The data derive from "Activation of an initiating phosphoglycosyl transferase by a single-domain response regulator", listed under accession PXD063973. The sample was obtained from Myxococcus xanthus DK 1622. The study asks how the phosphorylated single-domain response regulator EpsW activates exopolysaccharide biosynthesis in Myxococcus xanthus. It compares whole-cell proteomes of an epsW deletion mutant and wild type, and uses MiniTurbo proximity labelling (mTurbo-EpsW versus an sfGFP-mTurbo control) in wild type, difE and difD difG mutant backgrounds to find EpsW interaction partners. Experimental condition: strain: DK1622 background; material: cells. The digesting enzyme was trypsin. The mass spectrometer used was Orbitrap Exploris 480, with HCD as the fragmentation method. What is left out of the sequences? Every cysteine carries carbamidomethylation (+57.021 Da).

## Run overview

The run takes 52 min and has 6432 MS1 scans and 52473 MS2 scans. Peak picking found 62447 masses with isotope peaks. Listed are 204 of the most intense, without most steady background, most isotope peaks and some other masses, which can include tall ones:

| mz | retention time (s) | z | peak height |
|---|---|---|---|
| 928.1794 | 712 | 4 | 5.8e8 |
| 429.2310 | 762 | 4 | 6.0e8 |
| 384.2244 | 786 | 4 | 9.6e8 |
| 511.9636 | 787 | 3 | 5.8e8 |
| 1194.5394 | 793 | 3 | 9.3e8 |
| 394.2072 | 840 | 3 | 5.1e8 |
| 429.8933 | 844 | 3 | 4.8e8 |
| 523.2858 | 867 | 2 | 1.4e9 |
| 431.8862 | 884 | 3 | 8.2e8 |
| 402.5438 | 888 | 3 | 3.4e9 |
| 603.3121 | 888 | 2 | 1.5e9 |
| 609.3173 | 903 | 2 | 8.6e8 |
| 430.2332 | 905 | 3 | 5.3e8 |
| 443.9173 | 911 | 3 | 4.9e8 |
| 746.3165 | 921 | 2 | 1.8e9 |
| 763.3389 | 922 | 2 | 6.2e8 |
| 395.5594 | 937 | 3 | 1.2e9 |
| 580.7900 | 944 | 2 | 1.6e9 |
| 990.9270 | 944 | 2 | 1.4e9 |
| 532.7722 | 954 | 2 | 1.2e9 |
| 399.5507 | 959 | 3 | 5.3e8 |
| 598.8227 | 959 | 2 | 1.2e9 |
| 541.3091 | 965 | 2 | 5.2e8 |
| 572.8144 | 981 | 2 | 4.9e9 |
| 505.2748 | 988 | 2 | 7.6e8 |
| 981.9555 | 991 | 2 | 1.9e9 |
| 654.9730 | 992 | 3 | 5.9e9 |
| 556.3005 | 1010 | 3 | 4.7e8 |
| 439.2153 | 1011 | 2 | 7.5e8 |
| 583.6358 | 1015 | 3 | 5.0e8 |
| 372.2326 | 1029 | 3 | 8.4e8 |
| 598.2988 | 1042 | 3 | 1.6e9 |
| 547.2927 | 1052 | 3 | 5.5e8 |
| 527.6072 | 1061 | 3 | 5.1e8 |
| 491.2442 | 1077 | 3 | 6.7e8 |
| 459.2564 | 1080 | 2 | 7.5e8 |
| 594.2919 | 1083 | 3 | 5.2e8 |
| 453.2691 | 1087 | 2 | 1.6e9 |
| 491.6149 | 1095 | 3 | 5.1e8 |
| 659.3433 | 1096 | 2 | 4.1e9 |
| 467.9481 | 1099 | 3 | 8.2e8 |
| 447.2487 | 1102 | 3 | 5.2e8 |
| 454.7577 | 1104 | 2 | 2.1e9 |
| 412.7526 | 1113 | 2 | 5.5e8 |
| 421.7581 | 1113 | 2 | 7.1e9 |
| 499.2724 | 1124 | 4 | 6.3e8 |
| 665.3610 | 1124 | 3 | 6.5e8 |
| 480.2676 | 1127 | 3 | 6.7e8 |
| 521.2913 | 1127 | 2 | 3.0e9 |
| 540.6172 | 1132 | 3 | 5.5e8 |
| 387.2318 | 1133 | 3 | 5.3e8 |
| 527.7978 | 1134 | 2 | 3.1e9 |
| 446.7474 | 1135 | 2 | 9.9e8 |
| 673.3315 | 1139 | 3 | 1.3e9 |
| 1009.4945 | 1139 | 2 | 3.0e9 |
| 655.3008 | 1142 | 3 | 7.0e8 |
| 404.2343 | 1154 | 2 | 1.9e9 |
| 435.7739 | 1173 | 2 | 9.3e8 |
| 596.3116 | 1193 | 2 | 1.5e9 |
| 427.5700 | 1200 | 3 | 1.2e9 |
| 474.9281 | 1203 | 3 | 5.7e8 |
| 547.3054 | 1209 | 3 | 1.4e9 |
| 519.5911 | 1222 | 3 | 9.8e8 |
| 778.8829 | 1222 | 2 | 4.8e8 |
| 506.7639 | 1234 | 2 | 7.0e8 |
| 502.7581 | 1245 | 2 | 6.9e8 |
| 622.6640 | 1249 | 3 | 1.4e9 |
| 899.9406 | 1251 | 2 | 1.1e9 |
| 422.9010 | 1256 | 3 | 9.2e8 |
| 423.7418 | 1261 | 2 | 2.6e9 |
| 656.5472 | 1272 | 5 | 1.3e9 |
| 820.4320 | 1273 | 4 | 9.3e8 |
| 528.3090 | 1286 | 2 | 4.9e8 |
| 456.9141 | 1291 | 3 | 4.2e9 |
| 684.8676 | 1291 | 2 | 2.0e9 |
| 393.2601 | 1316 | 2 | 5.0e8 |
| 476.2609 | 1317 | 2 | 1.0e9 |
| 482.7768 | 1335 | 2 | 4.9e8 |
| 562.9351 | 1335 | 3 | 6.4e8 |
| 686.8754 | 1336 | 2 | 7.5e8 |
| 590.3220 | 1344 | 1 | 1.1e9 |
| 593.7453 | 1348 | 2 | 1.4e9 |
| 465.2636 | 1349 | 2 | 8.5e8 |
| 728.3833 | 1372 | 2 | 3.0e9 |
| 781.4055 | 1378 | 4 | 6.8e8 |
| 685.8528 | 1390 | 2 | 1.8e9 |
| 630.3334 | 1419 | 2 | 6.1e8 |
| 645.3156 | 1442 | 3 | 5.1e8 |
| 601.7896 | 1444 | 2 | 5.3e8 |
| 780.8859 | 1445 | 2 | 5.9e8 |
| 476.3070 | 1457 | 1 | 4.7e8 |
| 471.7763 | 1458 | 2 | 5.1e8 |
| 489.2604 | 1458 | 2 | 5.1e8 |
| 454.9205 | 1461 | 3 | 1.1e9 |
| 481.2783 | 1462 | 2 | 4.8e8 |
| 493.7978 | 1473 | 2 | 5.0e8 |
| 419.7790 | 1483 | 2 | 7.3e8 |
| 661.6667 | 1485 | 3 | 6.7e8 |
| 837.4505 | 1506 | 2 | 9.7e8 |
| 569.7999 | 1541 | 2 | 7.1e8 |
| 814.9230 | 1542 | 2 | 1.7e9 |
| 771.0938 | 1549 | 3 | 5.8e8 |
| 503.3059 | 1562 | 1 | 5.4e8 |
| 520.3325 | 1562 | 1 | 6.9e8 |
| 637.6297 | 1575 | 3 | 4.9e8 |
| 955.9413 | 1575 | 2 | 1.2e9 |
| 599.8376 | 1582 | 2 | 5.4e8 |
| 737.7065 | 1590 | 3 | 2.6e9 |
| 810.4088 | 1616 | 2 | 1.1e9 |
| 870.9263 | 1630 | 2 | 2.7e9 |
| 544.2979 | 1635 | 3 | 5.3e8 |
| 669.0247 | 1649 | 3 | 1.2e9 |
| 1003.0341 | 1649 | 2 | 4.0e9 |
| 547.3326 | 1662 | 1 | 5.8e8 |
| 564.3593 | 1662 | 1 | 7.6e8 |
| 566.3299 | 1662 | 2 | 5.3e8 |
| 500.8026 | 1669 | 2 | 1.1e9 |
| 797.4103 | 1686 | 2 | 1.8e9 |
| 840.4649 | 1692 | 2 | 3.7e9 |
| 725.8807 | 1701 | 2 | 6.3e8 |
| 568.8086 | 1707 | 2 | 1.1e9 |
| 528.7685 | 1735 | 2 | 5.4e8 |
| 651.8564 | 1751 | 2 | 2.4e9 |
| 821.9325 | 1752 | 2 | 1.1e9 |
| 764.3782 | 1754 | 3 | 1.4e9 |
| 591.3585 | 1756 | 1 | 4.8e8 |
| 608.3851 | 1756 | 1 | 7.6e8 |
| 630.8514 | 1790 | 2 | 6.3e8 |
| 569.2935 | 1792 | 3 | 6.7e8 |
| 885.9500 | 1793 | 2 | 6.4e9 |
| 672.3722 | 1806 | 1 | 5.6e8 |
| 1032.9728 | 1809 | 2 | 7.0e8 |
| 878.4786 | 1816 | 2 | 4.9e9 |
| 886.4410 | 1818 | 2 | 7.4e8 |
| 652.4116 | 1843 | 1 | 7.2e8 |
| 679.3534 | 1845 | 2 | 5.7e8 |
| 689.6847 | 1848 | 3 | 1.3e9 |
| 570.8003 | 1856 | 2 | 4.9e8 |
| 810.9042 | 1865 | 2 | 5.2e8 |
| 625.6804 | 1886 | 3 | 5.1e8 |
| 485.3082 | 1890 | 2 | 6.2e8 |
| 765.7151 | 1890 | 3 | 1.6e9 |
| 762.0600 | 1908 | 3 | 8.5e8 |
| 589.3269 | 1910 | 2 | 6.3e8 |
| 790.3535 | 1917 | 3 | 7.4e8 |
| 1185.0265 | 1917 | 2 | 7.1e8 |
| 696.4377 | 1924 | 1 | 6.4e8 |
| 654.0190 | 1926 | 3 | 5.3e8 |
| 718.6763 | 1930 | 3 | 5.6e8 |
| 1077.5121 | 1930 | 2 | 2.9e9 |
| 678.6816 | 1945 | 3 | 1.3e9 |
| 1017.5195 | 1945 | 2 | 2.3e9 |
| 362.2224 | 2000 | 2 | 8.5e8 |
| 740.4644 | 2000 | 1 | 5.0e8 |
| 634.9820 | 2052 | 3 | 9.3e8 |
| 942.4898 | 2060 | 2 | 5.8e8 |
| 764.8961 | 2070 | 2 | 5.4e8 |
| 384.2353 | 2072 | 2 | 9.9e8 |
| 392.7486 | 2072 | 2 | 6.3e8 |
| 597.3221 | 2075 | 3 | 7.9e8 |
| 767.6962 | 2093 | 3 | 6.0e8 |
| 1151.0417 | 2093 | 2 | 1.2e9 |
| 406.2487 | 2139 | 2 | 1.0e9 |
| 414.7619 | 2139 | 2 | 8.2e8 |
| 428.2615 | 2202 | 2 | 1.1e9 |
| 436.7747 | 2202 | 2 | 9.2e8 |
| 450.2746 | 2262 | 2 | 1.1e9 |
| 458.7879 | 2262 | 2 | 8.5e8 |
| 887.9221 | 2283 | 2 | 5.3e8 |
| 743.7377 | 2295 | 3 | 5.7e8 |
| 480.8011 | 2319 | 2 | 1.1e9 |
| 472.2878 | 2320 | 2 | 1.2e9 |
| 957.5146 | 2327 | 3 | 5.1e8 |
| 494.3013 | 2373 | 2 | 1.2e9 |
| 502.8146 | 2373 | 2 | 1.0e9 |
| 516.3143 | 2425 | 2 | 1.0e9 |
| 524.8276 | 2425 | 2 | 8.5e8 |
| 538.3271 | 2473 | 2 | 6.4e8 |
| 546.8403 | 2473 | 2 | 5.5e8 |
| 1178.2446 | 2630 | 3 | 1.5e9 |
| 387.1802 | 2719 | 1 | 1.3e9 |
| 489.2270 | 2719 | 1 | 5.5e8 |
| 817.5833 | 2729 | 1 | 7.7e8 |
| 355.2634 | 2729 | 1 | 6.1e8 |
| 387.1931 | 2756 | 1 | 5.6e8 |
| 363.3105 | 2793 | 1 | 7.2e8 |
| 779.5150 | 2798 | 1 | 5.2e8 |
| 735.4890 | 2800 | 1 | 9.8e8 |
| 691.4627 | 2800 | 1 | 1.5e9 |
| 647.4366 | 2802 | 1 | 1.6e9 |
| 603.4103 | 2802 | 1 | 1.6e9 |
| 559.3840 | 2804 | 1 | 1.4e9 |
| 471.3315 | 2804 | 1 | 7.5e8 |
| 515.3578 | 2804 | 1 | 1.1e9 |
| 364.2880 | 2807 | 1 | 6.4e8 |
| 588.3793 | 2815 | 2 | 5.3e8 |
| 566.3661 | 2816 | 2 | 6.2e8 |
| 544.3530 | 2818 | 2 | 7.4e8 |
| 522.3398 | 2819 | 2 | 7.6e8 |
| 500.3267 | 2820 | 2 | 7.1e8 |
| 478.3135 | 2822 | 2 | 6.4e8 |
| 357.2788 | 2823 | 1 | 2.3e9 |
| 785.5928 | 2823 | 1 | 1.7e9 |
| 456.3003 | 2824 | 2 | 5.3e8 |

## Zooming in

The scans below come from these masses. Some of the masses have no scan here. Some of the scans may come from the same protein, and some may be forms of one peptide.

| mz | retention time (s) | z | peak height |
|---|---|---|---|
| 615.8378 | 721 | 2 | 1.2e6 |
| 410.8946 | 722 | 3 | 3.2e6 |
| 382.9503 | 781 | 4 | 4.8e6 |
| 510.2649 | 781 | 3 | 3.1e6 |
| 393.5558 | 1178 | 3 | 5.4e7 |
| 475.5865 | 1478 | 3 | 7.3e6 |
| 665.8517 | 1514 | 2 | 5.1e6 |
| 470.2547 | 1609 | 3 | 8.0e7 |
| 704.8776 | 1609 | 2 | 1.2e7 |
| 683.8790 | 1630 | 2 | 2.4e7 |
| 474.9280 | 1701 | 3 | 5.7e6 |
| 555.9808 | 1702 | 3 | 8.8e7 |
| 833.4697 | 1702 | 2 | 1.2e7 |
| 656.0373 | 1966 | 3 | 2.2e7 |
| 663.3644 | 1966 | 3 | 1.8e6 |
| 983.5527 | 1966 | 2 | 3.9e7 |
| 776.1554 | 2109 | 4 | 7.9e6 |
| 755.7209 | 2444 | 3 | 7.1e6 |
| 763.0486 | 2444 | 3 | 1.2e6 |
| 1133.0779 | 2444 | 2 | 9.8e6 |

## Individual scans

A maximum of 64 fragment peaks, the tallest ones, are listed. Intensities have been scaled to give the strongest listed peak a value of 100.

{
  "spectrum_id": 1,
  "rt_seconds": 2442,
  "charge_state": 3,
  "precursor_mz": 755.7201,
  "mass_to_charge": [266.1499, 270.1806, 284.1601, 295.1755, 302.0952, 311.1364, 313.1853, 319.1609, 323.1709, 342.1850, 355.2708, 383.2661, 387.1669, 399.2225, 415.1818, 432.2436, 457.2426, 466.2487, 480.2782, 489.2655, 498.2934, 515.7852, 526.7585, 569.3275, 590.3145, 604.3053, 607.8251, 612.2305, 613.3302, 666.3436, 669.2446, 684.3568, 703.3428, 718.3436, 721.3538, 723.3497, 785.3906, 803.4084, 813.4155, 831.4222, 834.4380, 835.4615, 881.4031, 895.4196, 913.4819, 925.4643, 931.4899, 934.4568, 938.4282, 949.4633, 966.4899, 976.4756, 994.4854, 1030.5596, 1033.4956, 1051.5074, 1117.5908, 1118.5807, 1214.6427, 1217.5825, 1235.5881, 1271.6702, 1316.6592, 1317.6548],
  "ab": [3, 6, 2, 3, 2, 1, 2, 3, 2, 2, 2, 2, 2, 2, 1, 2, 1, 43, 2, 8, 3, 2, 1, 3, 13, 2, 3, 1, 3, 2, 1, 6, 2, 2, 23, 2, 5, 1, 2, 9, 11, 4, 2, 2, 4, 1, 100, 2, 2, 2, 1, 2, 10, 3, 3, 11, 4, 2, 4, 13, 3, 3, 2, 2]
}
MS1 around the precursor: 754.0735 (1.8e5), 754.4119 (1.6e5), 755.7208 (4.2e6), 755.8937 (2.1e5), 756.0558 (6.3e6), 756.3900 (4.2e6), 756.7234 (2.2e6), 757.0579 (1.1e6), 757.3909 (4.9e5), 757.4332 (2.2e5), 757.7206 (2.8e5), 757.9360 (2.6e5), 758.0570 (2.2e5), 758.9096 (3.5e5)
Interpretation: VGLLDADFYGPSVPLMTGLGDK
Conf.: 0.99
Alternative assignments: none
Fragment ions: 266.1499 is internal PSV-H2O | 270.1806 is b3 | 284.1601 is internal PSV | 302.0952 is internal DAD | 311.1364 is internal FY | 319.1609 is y3 | 342.1850 is internal PLM | 355.2708 is a4 | 383.2661 is b4 | 399.2225 is internal GLLD | 415.1818 is internal LDAD | 432.2436 is y4 | 457.2426 is y9-H2O++ | 466.2487 is y9++ | 480.2782 is b5-H2O | 489.2655 is y5 | 498.2934 is b5 | 515.7852 is y10++ | 569.3275 is b6 | 590.3145 is y6 | 607.8251 is y12++ | 666.3436 is b7-H2O | 684.3568 is b7 | 703.3428 is y7-H2O | 721.3538 is y7 | 813.4155 is b8-H2O | 831.4222 is b8 | 834.4380 is y8 | 913.4819 is y9-H2O | 931.4899 is y9 | 966.4899 is a9 | 976.4756 is b9-H2O | 994.4854 is b9 | 1030.5596 is y10 | 1033.4956 is b10-H2O | 1051.5074 is b10 | 1117.5908 is y11 | 1214.6427 is y12 | 1217.5825 is b12-H2O | 1235.5881 is b12 | 1271.6702 is y13 | 1316.6592 is b13-H2O | 1317.6548 is b13-H2O iso1

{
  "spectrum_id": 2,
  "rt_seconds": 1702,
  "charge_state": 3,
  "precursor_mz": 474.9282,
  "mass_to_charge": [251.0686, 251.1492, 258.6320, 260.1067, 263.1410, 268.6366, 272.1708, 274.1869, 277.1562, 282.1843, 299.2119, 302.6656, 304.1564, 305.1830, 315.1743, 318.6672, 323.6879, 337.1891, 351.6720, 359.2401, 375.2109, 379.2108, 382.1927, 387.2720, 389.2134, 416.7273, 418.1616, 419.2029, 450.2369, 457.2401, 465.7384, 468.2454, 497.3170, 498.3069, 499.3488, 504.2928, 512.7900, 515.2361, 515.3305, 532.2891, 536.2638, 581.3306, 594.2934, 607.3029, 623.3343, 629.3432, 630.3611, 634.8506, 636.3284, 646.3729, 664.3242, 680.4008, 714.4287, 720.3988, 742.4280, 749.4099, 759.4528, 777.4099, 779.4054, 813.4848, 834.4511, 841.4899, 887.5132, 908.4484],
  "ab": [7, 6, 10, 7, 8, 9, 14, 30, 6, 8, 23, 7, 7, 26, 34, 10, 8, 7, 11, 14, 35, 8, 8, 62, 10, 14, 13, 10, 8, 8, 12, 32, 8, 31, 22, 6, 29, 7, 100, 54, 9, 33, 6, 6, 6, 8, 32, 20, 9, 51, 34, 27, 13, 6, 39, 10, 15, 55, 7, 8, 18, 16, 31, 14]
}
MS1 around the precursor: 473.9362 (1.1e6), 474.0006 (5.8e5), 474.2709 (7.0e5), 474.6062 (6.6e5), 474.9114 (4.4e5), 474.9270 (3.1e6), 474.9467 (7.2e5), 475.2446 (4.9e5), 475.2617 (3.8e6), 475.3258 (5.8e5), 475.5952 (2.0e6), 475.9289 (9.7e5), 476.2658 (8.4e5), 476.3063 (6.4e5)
Interpretation: GPMLHGALMQLVR
Conf.: 0.99
Alternative assignments: none
Fragment ions: 251.1492 is internal LH | 260.1067 is internal MQ | 268.6366 is b5++ | 274.1869 is y2 | 315.1743 is y5-NH3++ | 323.6879 is y5++ | 379.2108 is internal LHGA | 382.1927 is internal MLH | 387.2720 is y3 | 389.2134 is b8++ | 497.3170 is y4-H2O | 498.3069 is y4-NH3 | 512.7900 is y9++ | 515.3305 is y4 | 536.2638 is b5 | 607.3029 is internal PMLHGA | 629.3432 is y5-NH3 | 634.8506 is y11++ | 636.3284 is a7 | 646.3729 is y5 | 664.3242 is b7 | 742.4280 is y6-NH3 | 749.4099 is a8 | 759.4528 is y6 | 777.4099 is b8 | 887.5132 is y8 | 908.4484 is b9

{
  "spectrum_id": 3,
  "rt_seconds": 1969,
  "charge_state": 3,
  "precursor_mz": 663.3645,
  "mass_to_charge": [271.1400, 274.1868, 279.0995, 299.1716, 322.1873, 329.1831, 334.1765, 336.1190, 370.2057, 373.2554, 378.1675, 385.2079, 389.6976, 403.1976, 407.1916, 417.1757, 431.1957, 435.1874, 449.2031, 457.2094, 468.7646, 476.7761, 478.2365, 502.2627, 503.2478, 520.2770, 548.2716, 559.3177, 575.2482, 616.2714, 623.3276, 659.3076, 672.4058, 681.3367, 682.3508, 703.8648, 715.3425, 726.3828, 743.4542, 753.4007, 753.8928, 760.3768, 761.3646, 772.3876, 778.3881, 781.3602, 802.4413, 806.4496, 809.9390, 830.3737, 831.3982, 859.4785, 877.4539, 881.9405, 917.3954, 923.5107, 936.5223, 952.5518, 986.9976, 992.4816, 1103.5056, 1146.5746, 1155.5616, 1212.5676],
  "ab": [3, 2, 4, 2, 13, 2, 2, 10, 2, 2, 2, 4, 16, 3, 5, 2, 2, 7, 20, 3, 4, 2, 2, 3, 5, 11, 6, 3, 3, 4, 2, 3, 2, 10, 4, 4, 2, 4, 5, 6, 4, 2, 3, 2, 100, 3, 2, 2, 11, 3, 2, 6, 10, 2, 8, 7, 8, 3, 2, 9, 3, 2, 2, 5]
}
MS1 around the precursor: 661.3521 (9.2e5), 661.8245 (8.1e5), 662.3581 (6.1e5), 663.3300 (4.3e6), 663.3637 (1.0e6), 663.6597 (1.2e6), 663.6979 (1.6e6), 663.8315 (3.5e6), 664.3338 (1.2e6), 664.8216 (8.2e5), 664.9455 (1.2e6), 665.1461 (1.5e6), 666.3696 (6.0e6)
Interpretation: AAGAVLVTTPQDVALADVVR with a sodium ion in place of a proton (+21.982 Da) (unlocalised)
Conf.: 0.40
Alternative assignments: none
Fragment ions: 271.1400 is b4 | 274.1868 is y2 | 370.2057 is b5 | 373.2554 is y3 | 559.3177 is y5 | 672.4058 is y6 | 703.8648 is y13++ | 753.4007 is y14++ | 809.9390 is y15++ | 859.4785 is y16++ | 923.5107 is y18++ | 1146.5746 is b12

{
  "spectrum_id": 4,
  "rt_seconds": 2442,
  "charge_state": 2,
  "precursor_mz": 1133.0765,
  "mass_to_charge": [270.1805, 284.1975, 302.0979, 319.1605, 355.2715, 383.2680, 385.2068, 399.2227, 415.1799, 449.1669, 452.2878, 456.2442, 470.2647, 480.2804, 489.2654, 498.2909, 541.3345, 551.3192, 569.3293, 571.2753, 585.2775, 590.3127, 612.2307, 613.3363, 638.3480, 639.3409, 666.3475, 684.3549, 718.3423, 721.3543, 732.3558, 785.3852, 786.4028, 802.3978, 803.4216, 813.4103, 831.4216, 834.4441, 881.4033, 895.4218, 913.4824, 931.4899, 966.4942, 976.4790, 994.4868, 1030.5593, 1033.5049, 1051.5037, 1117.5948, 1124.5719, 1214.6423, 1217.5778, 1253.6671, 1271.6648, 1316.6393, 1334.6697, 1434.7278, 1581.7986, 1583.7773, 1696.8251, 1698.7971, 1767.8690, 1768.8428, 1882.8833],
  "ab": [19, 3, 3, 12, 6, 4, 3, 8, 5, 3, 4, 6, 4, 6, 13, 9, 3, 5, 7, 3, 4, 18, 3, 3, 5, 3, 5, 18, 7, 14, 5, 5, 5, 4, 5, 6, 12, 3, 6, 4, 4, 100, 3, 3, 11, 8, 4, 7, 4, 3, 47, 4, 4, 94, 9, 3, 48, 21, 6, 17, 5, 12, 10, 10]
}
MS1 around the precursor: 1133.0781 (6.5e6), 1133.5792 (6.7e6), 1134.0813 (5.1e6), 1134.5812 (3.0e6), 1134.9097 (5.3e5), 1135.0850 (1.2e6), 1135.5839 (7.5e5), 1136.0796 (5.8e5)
The same neutral mass as scan 1, in a different charge state and at about the same time. Recurring here: that scan's y6, y7, y8, y9, y10, y11, y12 and y13.
Interpretation: VGLLDADFYGPSVPLMTGLGDK
Conf.: 0.99
Alternative assignments: none
Fragment ions: 270.1805 is b3 | 284.1975 is internal GLL | 302.0979 is internal DAD | 319.1605 is y3 | 355.2715 is a4 | 383.2680 is b4 | 399.2227 is internal GLLD | 415.1799 is internal LDAD | 449.1669 is internal DADF | 480.2804 is b5-H2O | 489.2654 is y5 | 498.2909 is b5 | 541.3345 is a6 | 551.3192 is b6-H2O | 569.3293 is b6 | 590.3127 is y6 | 613.3363 is internal PLMTGL | 666.3475 is b7-H2O | 684.3549 is b7 | 721.3543 is y7 | 813.4103 is b8-H2O | 831.4216 is b8 | 834.4441 is y8 | 913.4824 is y9-H2O | 931.4899 is y9 | 966.4942 is a9 | 976.4790 is b9-H2O | 994.4868 is b9 | 1030.5593 is y10 | 1033.5049 is b10-H2O | 1051.5037 is b10 | 1117.5948 is y11 | 1124.5719 is p-NH3++ | 1214.6423 is y12 | 1217.5778 is b12-H2O | 1271.6648 is y13 | 1316.6393 is b13-H2O | 1334.6697 is b13 | 1434.7278 is y14 | 1581.7986 is y15 | 1696.8251 is y16 | 1767.8690 is y17 | 1882.8833 is y18

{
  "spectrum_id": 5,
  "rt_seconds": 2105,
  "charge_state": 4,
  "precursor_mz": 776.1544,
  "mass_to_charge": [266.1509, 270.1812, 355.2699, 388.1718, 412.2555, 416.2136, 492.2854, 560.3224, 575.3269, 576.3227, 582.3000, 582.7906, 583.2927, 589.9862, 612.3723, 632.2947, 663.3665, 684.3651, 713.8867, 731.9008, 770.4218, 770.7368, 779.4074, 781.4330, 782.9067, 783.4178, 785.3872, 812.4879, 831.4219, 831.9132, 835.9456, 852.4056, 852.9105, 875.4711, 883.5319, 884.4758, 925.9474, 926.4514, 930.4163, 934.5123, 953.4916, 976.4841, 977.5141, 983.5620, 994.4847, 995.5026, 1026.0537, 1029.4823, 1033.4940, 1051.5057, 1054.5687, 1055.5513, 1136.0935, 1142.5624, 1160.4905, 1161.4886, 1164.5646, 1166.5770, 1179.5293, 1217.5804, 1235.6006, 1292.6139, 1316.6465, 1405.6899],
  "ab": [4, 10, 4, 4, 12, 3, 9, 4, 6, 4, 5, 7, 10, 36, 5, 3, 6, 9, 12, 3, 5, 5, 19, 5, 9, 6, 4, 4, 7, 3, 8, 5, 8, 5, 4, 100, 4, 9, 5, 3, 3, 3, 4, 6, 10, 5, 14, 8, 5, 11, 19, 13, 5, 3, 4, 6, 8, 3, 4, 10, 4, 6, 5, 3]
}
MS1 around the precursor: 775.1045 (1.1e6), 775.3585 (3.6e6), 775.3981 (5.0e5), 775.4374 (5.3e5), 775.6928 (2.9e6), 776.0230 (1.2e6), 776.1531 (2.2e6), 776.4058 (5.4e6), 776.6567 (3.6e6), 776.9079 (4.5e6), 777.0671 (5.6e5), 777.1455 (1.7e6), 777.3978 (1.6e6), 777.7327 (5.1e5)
Relative to scan 1, the neutral mass is about 836.45 Da heavier. The peaks in common include scan 1's b3, b7, b8, b9, b10 and b12. Shifted by that mass, divided by the ion's charge: scan 1's y9++ to 884.4758 (y17++ here), y12++ to 1026.0537 (y20++ here).
Interpretation: VGLLDADFYGPSVPLMTGLGDKRPVSPDGK
Conf.: 0.90
Alternative assignments: none
Fragment ions: 270.1812 is b3 | 416.2136 is y4 | 492.2854 is y9++ | 589.9862 is y17+++ | 663.3665 is y13++ | 684.3651 is b7 | 713.8867 is y14++ | 779.4074 is y15++ | 831.4219 is b8 | 835.9456 is y16++ | 875.4711 is y17-H2O++ | 884.4758 is y17++ | 976.4841 is b9-H2O | 977.5141 is y19++ | 983.5620 is y9 | 994.4847 is b9 | 1026.0537 is y20++ | 1033.4940 is b10-H2O | 1051.5057 is b10 | 1054.5687 is y21++ | 1136.0935 is y22++ | 1217.5804 is b12-H2O | 1235.6006 is b12 | 1316.6465 is b13-H2O

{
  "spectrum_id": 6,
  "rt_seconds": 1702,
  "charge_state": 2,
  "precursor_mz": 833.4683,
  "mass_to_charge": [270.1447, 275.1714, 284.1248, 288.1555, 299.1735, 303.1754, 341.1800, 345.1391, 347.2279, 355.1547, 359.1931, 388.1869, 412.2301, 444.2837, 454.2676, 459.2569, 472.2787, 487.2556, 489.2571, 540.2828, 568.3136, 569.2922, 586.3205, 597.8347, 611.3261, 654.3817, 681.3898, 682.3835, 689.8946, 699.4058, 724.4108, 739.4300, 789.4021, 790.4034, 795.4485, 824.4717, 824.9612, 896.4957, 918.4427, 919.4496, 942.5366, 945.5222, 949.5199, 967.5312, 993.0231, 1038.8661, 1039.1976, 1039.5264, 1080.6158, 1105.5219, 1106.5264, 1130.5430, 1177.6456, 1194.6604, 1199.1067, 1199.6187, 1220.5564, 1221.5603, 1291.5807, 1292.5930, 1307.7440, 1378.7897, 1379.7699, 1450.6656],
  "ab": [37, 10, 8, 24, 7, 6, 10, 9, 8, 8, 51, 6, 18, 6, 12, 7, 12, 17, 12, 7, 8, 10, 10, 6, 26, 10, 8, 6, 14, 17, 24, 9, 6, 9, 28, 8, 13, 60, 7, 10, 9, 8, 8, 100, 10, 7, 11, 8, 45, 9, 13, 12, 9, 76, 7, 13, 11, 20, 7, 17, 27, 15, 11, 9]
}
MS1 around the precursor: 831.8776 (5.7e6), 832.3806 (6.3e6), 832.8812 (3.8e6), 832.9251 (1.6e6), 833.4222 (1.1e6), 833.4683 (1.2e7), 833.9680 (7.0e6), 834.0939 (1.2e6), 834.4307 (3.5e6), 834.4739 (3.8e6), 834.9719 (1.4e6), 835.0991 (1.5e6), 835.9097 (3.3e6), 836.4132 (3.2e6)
Interpretation: STVALNLATALAQHGAK
Conf.: 0.99
Alternative assignments: none
Fragment ions: 270.1447 is b3-H2O | 275.1714 is y3 | 288.1555 is b3 | 299.1735 is internal ALN | 341.1800 is b4-H2O | 359.1931 is b4 | 412.2301 is y4 | 444.2837 is a5 | 454.2676 is b5-H2O | 472.2787 is b5 | 568.3136 is b6-H2O | 569.2922 is b6-NH3 | 586.3205 is b6 | 597.8347 is y12++ | 611.3261 is y6 | 654.3817 is y13++ | 681.3898 is b7-H2O | 682.3835 is b7-NH3 | 689.8946 is y14++ | 699.4058 is b7 | 724.4108 is y7 | 739.4300 is y15++ | 795.4485 is y8 | 824.9612 is p-NH3++ | 896.4957 is y9 | 949.5199 is y10-H2O | 967.5312 is y10 | 1080.6158 is y11 | 1194.6604 is y12 | 1307.7440 is y13 | 1378.7897 is y14

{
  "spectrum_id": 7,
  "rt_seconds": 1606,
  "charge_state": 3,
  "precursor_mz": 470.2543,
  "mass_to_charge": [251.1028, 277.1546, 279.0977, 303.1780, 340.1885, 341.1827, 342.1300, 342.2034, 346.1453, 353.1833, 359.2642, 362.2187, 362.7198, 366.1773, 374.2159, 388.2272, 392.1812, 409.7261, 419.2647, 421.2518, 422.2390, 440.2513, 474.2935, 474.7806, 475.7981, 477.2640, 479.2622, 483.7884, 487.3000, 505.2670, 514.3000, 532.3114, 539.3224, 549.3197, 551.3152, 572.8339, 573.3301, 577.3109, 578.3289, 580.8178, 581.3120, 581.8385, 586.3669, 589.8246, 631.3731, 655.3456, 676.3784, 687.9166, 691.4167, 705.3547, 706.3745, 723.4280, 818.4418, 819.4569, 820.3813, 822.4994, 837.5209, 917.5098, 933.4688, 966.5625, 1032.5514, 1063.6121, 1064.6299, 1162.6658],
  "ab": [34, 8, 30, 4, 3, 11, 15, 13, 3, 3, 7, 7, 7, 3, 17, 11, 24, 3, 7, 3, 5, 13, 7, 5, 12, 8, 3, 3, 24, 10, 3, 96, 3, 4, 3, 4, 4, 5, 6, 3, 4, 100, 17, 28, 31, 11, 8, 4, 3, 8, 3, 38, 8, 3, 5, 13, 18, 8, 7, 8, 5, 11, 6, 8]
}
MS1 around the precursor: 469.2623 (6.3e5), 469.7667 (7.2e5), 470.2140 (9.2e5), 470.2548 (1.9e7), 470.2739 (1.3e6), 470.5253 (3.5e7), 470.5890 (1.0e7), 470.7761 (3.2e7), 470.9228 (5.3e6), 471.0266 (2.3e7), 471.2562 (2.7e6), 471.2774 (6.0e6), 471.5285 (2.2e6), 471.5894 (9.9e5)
Interpretation: VMDPELHIDLVK
Conf.: 0.99
Alternative assignments: none
Fragment ions: 340.1885 is internal PEL | 342.1300 is internal DPE | 346.1453 is b3 | 359.2642 is y3 | 362.7198 is y6++ | 366.1773 is internal HID | 419.2647 is y7++ | 474.2935 is y4 | 474.7806 is y8-H2O++ | 479.2622 is internal LHID | 483.7884 is y8++ | 532.3114 is y9++ | 580.8178 is y10-H2O++ | 581.3120 is y10-NH3++ | 589.8246 is y10++ | 655.3456 is y11++ | 705.3547 is internal PELHID | 837.5209 is y7 | 966.5625 is y8 | 1063.6121 is y9
Apparently also in the isolation window: LLDYIVPDKVHVIAAGR/4 at m/z 470.53, with 303.1780 is y3 | 342.2034 is b3 | 374.2159 is y4 | 487.3000 is y5 | 505.2670 is b4 | 586.3669 is y6 | 723.4280 is y7 | 822.4994 is y8 | 1162.6658 is y11

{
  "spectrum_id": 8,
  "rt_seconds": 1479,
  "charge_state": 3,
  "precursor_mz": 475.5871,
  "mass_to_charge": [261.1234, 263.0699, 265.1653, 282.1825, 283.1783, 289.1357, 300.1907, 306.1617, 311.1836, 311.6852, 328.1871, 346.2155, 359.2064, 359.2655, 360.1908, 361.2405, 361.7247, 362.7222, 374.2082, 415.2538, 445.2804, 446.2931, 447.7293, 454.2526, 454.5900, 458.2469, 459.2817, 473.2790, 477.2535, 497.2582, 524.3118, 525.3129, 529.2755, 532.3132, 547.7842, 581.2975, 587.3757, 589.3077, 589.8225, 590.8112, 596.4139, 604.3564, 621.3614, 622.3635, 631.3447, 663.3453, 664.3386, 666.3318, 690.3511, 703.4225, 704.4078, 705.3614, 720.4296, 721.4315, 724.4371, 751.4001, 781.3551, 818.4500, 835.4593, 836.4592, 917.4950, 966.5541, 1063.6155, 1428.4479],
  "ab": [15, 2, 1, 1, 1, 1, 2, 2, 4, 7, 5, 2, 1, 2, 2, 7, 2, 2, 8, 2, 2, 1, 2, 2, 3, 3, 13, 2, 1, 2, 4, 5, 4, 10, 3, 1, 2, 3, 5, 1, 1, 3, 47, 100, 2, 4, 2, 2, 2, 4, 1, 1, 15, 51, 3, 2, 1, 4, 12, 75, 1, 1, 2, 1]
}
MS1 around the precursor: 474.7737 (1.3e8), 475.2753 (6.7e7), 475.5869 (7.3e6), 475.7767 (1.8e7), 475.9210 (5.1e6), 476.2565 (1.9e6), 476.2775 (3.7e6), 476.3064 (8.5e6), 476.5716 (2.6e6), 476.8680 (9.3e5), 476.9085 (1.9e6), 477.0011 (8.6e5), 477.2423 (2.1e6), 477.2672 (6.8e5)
Compared with scan 7, this peptide measures about 16.00 Da heavier. Recurring here: that scan's y3, y6++, y8, y9, y9++ and y10++. Moved by the same mass, divided by the ion's charge: that scan's y11++ to 663.3453.
Interpretation: VM(+15.99)DPELHIDLVK
Conf.: 0.90
Alternative assignments: none
Fragment ions: 359.2655 is y3 | 362.7222 is y6++ | 454.2526 is p-CH4SO+++ | 454.5900 is p-CH4SO+++ iso1 | 532.3132 is y9++ | 587.3757 is y5 | 589.8225 is y10++ | 631.3447 is y11-CH4SO++ | 663.3453 is y11++ | 724.4371 is y6 | 966.5541 is y8 | 1063.6155 is y9
Apparently also in the isolation window: IDVPYITK/2 at m/z 474.77, with 328.1871 is b3 | 524.3118 is y4 | 621.3614 is y5 | 720.4296 is y6 | 835.4593 is y7

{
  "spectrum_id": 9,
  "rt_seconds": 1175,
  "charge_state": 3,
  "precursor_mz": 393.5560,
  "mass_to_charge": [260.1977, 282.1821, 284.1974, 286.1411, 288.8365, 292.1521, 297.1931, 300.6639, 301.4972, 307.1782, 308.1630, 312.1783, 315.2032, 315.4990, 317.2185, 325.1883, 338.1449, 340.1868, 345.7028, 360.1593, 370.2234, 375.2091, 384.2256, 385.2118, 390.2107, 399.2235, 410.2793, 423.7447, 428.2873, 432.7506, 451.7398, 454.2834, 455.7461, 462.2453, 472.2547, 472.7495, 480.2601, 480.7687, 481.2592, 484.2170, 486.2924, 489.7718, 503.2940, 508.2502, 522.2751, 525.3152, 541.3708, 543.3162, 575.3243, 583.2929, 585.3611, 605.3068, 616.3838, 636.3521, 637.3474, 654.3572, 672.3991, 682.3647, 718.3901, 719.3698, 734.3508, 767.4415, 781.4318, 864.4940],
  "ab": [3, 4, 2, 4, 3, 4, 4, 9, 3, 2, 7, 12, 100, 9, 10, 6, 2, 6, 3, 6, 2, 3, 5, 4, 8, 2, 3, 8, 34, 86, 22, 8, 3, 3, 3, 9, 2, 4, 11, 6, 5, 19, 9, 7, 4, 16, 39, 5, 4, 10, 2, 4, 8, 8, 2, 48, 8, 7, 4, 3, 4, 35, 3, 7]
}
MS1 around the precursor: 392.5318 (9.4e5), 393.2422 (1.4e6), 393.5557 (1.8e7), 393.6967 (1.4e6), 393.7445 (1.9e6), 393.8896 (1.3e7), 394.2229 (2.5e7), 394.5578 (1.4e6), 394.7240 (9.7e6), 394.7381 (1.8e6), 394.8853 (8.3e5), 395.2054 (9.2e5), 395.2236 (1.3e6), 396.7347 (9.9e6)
Interpretation: SLNPLEAHGLK
Conf.: 0.99
Alternative assignments: none
Fragment ions: 260.1977 is y2 | 288.8365 is y8+++ | 317.2185 is y3 | 325.1883 is internal LNP | 338.1449 is internal EAH | 340.1868 is internal PLE | 384.2256 is y7++ | 423.7447 is y8-H2O++ | 432.7506 is y8++ | 480.7687 is y9-H2O++ | 481.2592 is y9-NH3++ | 489.7718 is y9++ | 525.3152 is y5 | 605.3068 is internal PLEAHG | 636.3521 is y6-H2O | 767.4415 is y7 | 864.4940 is y8

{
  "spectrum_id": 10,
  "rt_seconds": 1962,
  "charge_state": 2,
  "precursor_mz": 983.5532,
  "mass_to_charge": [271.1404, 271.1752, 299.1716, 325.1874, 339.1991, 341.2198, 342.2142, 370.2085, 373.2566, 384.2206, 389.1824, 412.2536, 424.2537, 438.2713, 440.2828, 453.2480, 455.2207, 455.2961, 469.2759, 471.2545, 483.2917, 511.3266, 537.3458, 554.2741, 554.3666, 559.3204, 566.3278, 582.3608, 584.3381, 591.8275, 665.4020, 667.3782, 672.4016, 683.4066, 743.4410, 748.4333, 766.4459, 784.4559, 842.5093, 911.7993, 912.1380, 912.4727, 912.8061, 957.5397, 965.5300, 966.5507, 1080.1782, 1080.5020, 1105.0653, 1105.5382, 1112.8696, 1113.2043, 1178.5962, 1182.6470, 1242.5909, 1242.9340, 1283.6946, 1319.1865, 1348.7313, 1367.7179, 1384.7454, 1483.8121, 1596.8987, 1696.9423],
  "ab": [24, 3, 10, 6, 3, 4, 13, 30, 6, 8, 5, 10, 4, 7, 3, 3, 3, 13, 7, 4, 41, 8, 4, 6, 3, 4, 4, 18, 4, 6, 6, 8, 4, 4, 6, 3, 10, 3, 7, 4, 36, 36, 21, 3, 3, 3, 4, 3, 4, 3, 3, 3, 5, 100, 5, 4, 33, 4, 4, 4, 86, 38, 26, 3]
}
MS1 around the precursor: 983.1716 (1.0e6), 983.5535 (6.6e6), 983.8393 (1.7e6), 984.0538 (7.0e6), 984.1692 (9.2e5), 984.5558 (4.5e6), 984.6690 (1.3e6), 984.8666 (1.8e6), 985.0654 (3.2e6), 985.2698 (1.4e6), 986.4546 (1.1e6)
Interpretation: AAGAVLVTTPQDVALADVVR
Conf.: 0.99
Alternative assignments: none
Fragment ions: 271.1404 is b4 | 299.1716 is internal AGAV | 341.2198 is internal GAVL | 342.2142 is a5 | 370.2085 is b5 | 373.2566 is y3 | 455.2961 is a6 | 471.2545 is y4-NH3 | 483.2917 is b6 | 554.3666 is a7 | 559.3204 is y5 | 582.3608 is b7 | 591.8275 is y11++ | 665.4020 is b8-H2O | 672.4016 is y6 | 683.4066 is b8 | 743.4410 is y7 | 766.4459 is b9-H2O | 784.4559 is b9 | 842.5093 is y8 | 957.5397 is y9 | 1182.6470 is y11 | 1283.6946 is y12 | 1367.7179 is y13-NH3 | 1384.7454 is y13 | 1483.8121 is y14 | 1596.8987 is y15

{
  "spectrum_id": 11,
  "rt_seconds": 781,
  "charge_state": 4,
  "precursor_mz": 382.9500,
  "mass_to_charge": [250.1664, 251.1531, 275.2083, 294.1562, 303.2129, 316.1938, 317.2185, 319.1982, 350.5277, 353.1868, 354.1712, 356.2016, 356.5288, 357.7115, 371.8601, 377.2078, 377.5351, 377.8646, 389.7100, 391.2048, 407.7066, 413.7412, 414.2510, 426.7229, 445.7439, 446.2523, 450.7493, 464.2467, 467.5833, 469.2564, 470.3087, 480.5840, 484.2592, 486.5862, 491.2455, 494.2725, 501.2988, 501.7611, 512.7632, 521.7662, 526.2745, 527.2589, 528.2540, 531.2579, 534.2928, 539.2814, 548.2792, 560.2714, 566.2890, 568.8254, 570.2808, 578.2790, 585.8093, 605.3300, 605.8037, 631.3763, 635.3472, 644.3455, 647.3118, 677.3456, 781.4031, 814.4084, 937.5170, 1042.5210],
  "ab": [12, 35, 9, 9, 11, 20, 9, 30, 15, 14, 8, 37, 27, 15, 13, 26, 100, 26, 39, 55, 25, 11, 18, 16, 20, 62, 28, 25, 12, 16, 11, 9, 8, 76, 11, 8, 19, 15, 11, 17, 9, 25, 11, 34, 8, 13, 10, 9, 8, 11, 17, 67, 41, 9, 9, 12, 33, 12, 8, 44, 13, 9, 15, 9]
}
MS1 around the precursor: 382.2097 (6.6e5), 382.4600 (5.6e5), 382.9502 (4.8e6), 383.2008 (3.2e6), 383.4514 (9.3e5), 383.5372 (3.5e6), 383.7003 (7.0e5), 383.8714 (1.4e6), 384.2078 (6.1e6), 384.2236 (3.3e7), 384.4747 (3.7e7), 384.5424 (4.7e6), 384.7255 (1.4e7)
Interpretation: AGMVKDIHVSGDTAK
Conf.: 0.99
Alternative assignments: none
Fragment ions: 319.1982 is y3 | 407.7066 is y8++ | 426.7229 is b8++ | 464.2467 is y9++ | 467.5833 is y13+++ | 469.2564 is b5-H2O | 486.5862 is y14+++ | 491.2455 is y5 | 494.2725 is internal KDIH | 512.7632 is y10-H2O++ | 521.7662 is y10++ | 539.2814 is b11-H2O++ | 548.2792 is b11++ | 560.2714 is y6-H2O | 578.2790 is y6 | 585.8093 is y11++ | 605.8037 is b12++ | 635.3472 is y12++ | 647.3118 is b13-H2O++ | 677.3456 is y7 | 814.4084 is y8 | 1042.5210 is y10

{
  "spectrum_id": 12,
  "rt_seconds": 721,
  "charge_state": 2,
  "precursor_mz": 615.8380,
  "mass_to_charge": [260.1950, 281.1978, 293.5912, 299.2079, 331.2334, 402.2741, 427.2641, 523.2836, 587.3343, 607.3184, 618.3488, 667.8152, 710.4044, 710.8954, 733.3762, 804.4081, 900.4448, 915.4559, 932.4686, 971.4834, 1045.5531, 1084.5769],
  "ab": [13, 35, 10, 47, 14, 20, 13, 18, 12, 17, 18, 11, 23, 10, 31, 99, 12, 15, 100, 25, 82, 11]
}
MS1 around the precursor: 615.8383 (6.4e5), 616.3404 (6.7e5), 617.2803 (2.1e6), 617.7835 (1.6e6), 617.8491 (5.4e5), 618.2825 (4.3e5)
Interpretation: GKIQADSEAALK
Conf.: 0.99
Alternative assignments: none
Fragment ions: 260.1950 is y2 | 281.1978 is b3-H2O | 299.2079 is b3 | 331.2334 is y3 | 402.2741 is y4 | 427.2641 is b4 | 523.2836 is y10++ | 587.3343 is y11++ | 607.3184 is p-NH3++ | 618.3488 is y6 | 733.3762 is y7 | 804.4081 is y8 | 900.4448 is b9 | 915.4559 is y9-NH3 | 932.4686 is y9 | 971.4834 is b10 | 1045.5531 is y10 | 1084.5769 is b11

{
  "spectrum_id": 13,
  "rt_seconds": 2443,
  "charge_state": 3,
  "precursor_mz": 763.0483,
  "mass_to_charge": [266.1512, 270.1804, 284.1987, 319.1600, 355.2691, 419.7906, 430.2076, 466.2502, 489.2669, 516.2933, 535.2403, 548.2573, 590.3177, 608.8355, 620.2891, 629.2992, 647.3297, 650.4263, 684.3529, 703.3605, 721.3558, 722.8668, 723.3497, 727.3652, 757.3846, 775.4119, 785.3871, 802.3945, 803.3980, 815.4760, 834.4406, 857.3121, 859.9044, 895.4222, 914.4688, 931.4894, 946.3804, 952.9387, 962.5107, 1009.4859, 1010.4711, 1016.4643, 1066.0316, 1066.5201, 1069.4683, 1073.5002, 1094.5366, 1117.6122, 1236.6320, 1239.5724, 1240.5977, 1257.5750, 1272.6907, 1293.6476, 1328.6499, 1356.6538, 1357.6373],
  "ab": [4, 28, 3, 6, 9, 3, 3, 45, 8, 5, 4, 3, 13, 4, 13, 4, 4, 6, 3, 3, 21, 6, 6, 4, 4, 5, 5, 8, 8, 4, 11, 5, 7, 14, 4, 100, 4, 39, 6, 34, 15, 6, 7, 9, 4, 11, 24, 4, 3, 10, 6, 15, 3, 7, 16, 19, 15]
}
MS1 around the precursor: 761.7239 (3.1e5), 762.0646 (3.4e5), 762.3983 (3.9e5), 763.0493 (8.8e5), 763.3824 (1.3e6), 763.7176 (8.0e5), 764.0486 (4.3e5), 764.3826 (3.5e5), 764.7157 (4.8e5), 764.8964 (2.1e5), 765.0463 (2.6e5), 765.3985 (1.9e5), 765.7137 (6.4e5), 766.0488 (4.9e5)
Interpretation: no confident match

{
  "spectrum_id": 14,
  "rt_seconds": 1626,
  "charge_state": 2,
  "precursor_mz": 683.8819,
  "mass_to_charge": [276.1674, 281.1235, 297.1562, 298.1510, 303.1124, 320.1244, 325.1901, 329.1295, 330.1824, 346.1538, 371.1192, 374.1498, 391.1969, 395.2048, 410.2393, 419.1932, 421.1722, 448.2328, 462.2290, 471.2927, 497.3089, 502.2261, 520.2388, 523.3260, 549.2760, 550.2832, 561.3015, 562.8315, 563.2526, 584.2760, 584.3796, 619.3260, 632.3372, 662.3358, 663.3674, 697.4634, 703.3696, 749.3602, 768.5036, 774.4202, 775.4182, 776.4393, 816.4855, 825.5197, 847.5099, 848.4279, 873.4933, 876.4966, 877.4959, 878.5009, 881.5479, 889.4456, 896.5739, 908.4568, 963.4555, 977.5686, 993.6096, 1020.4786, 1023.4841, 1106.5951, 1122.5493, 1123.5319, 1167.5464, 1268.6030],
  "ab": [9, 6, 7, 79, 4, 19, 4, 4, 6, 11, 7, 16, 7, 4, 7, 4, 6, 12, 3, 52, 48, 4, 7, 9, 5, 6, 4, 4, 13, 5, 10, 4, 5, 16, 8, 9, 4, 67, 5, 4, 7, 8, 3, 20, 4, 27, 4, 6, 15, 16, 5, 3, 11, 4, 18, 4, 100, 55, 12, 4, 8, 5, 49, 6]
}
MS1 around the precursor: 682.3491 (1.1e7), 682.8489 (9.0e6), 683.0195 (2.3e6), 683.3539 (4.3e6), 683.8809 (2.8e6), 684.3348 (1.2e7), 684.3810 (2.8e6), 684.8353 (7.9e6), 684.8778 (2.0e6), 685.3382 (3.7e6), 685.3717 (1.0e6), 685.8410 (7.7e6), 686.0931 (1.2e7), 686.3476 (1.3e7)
Interpretation: AGGGMPAGALLPQVK
Conf.: 0.99
Alternative assignments: none
Fragment ions: 297.1562 is internal PAGA | 303.1124 is internal GGGM | 325.1901 is internal PQV | 346.1538 is a5 | 374.1498 is b5 | 410.2393 is internal PAGAL | 471.2927 is y4 | 497.3089 is y10++ | 523.3260 is internal PAGALL | 562.8315 is y11++ | 584.3796 is y5 | 697.4634 is y6 | 768.5036 is y7 | 825.5197 is y8 | 993.6096 is y10

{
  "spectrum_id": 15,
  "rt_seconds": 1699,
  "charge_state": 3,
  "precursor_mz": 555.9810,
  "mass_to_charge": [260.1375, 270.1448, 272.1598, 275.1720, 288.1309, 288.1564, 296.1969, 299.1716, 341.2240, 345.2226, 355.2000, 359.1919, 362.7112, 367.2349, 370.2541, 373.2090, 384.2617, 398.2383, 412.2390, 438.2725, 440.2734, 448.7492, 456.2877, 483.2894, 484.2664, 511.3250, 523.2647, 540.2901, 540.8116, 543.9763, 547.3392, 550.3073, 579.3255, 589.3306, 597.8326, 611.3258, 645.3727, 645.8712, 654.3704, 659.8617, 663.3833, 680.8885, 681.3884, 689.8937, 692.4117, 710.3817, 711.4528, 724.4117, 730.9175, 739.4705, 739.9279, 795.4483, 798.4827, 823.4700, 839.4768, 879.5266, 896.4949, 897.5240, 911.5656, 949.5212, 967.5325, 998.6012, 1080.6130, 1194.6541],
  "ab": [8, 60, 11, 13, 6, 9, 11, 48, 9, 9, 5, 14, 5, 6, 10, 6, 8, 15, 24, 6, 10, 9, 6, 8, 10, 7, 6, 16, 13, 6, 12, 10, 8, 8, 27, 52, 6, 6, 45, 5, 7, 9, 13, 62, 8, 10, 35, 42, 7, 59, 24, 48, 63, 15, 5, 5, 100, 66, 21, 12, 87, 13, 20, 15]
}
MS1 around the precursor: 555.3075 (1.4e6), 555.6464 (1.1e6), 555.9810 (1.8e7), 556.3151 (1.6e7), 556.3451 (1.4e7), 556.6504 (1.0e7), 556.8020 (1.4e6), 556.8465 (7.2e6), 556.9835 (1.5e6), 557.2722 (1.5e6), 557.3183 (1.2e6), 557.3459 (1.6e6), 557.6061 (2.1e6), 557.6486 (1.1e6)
The same neutral mass as scan 6, in a different charge state and at about the same time. Shared peaks include scan 6's y8, y9, y10, y11, y12, y12++, y13++ and y14++.
Interpretation: STVALNLATALAQHGAK
Conf.: 0.99
Alternative assignments: none
Fragment ions: 270.1448 is b3-H2O | 272.1598 is internal TVA | 275.1720 is y3 | 288.1564 is b3 | 299.1716 is internal ALN | 359.1919 is b4 | 362.7112 is y7++ | 398.2383 is internal VALN | 448.7492 is y9++ | 484.2664 is y10++ | 523.2647 is y5-NH3 | 540.2901 is y5 | 540.8116 is y11++ | 550.3073 is p-NH3+++ | 597.8326 is y12++ | 611.3258 is y6 | 645.3727 is y13-H2O++ | 645.8712 is y13-NH3++ | 654.3704 is y13++ | 680.8885 is y14-H2O++ | 681.3884 is b7-H2O | 689.8937 is y14++ | 724.4117 is y7 | 730.9175 is y15-NH3++ | 795.4483 is y8 | 896.4949 is y9 | 949.5212 is y10-H2O | 967.5325 is y10 | 1080.6130 is y11 | 1194.6541 is y12
Apparently also in the isolation window: LSLSGPLVVAR/2 at m/z 556.35, with 345.2226 is y3 | 711.4528 is y7 | 798.4827 is y8 | 911.5656 is y9 | 998.6012 is y10

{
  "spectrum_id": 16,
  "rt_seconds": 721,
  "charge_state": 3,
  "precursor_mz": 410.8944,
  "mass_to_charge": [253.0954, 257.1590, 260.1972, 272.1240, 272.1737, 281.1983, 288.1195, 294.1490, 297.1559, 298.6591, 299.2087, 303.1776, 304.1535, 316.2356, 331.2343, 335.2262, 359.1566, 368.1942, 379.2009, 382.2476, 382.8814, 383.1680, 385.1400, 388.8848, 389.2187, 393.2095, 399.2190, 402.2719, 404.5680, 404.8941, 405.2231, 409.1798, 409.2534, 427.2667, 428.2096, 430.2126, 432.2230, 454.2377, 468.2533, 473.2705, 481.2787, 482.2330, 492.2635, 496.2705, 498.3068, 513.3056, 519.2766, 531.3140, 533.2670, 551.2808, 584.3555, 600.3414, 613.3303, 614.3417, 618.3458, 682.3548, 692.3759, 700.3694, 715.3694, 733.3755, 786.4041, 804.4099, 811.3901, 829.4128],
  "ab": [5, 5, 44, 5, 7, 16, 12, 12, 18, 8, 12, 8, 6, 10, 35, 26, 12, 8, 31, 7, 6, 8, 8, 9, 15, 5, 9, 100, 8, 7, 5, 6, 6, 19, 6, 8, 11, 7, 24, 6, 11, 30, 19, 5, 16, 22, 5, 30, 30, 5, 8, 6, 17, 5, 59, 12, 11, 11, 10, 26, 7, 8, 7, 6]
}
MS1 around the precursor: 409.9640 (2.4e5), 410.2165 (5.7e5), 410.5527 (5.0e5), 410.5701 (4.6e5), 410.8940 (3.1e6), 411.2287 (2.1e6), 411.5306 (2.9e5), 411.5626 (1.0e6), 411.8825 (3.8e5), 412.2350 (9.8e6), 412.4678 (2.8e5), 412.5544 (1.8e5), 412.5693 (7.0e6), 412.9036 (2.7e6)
The same neutral mass as scan 12, in a different charge state and at about the same time. Recurring here: scan 12's b3, b4, y2, y3, y4, y6, y7 and y8.
Interpretation: GKIQADSEAALK
Conf.: 0.99
Alternative assignments: none
Fragment ions: 257.1590 is y5-H2O++ | 260.1972 is y2 | 272.1240 is internal EAA | 281.1983 is b3-H2O | 288.1195 is internal SEA | 298.6591 is b6-NH3++ | 299.2087 is b3 | 331.2343 is y3 | 359.1566 is internal SEAA | 402.2719 is y4 | 404.8941 is p-H2O+++ | 405.2231 is p-NH3+++ | 409.2534 is b4-H2O | 427.2667 is b4 | 481.2787 is b5-NH3 | 498.3068 is b5 | 513.3056 is y5-H2O | 531.3140 is y5 | 600.3414 is y6-H2O | 613.3303 is b6 | 618.3458 is y6 | 682.3548 is b7-H2O | 700.3694 is b7 | 715.3694 is y7-H2O | 733.3755 is y7 | 786.4041 is y8-H2O | 804.4099 is y8 | 811.3901 is b8-H2O | 829.4128 is b8

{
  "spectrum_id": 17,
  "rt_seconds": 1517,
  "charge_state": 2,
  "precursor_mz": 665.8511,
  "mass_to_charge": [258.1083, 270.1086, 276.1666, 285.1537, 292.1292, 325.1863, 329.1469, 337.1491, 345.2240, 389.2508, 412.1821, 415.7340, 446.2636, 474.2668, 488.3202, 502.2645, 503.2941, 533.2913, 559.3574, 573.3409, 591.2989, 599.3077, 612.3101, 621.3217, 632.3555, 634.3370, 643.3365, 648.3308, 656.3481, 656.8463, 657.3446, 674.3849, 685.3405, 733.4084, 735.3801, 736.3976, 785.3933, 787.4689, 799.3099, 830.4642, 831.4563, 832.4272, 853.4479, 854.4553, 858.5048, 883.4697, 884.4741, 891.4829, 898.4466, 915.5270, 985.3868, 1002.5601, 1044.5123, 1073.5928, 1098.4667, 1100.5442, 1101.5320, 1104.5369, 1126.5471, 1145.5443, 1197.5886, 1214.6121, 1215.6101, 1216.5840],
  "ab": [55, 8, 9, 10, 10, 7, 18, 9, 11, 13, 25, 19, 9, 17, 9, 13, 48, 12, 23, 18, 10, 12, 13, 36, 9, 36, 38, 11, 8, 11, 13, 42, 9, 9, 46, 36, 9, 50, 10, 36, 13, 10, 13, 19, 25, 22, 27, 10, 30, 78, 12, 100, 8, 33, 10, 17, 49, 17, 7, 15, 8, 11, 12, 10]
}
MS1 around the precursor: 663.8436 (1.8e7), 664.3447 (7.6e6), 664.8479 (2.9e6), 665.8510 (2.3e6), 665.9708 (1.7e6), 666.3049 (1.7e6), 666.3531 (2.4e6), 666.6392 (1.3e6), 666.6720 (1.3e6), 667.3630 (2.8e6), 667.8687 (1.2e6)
Interpretation: AGEASGALDAVLTR
Conf.: 0.99
Alternative assignments: none
Fragment ions: 258.1083 is b3 | 276.1666 is y2 | 329.1469 is b4 | 389.2508 is y3 | 488.3202 is y4 | 559.3574 is y5 | 656.8463 is p-H2O++ | 657.3446 is p-NH3++ | 674.3849 is y6 | 787.4689 is y7 | 858.5048 is y8 | 915.5270 is y9 | 1002.5601 is y10 | 1073.5928 is y11
Apparently also in the isolation window: EVGCFYVEVAR/2 at m/z 664.82, with 345.2240 is y3 | 474.2668 is y4 | 736.3976 is y6 | 883.4697 is y7

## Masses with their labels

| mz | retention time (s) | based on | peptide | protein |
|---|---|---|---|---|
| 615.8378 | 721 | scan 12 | GKIQADSEAALK | Iron-sulfur cluster carrier protein (Q1D5T8) |
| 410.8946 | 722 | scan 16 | GKIQADSEAALK | Iron-sulfur cluster carrier protein (Q1D5T8) |
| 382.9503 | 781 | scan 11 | AGMVKDIHVSGDTAK | Iron-sulfur cluster carrier protein (Q1D5T8) |
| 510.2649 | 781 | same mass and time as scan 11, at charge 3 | AGMVKDIHVSGDTAK | Iron-sulfur cluster carrier protein (Q1D5T8) |
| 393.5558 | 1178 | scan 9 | SLNPLEAHGLK | Iron-sulfur cluster carrier protein (Q1D5T8) |
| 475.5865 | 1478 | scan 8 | VM(+15.99)DPELHIDLVK | Iron-sulfur cluster carrier protein (Q1D5T8) |
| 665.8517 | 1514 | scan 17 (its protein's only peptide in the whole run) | AGEASGALDAVLTR | gspF (rests on one peptide) |
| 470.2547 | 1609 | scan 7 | VMDPELHIDLVK | Iron-sulfur cluster carrier protein (Q1D5T8) |
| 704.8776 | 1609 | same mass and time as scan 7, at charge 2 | VMDPELHIDLVK | Iron-sulfur cluster carrier protein (Q1D5T8) |
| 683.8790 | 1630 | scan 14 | AGGGMPAGALLPQVK | Iron-sulfur cluster carrier protein (Q1D5T8) |
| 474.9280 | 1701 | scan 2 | GPMLHGALMQLVR | Iron-sulfur cluster carrier protein (Q1D5T8) |
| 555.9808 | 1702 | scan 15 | STVALNLATALAQHGAK | Iron-sulfur cluster carrier protein (Q1D5T8) |
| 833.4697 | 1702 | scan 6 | STVALNLATALAQHGAK | Iron-sulfur cluster carrier protein (Q1D5T8) |
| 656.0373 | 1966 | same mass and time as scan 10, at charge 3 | AAGAVLVTTPQDVALADVVR | Iron-sulfur cluster carrier protein (Q1D5T8) |
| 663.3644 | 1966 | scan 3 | AAGAVLVTTPQDVALADVVR plus a sodium ion in place of a proton (+21.982 Da), site not determined (only a guess) | Iron-sulfur cluster carrier protein (Q1D5T8), if the peptide is right |
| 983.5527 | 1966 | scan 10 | AAGAVLVTTPQDVALADVVR | Iron-sulfur cluster carrier protein (Q1D5T8) |
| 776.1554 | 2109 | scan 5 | VGLLDADFYGPSVPLMTGLGDKRPVSPDGK | Iron-sulfur cluster carrier protein (Q1D5T8) |
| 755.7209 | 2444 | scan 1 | VGLLDADFYGPSVPLMTGLGDK | Iron-sulfur cluster carrier protein (Q1D5T8) |
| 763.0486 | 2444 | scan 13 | not assigned | - |
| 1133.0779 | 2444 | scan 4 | VGLLDADFYGPSVPLMTGLGDK | Iron-sulfur cluster carrier protein (Q1D5T8) |

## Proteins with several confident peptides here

- Scans 1, 2, 4, 5, 6, 7, 8, 9, 10, 11, 12, 14, 15 and 16: 10 peptides of Iron-sulfur cluster carrier protein (MXAN_3803, Q1D5T8). These scans cover residues 15-41, 55-66, 85-99, 114-171, 189-201 and 232-251 of its 361 residues. Scan 3 may belong here too.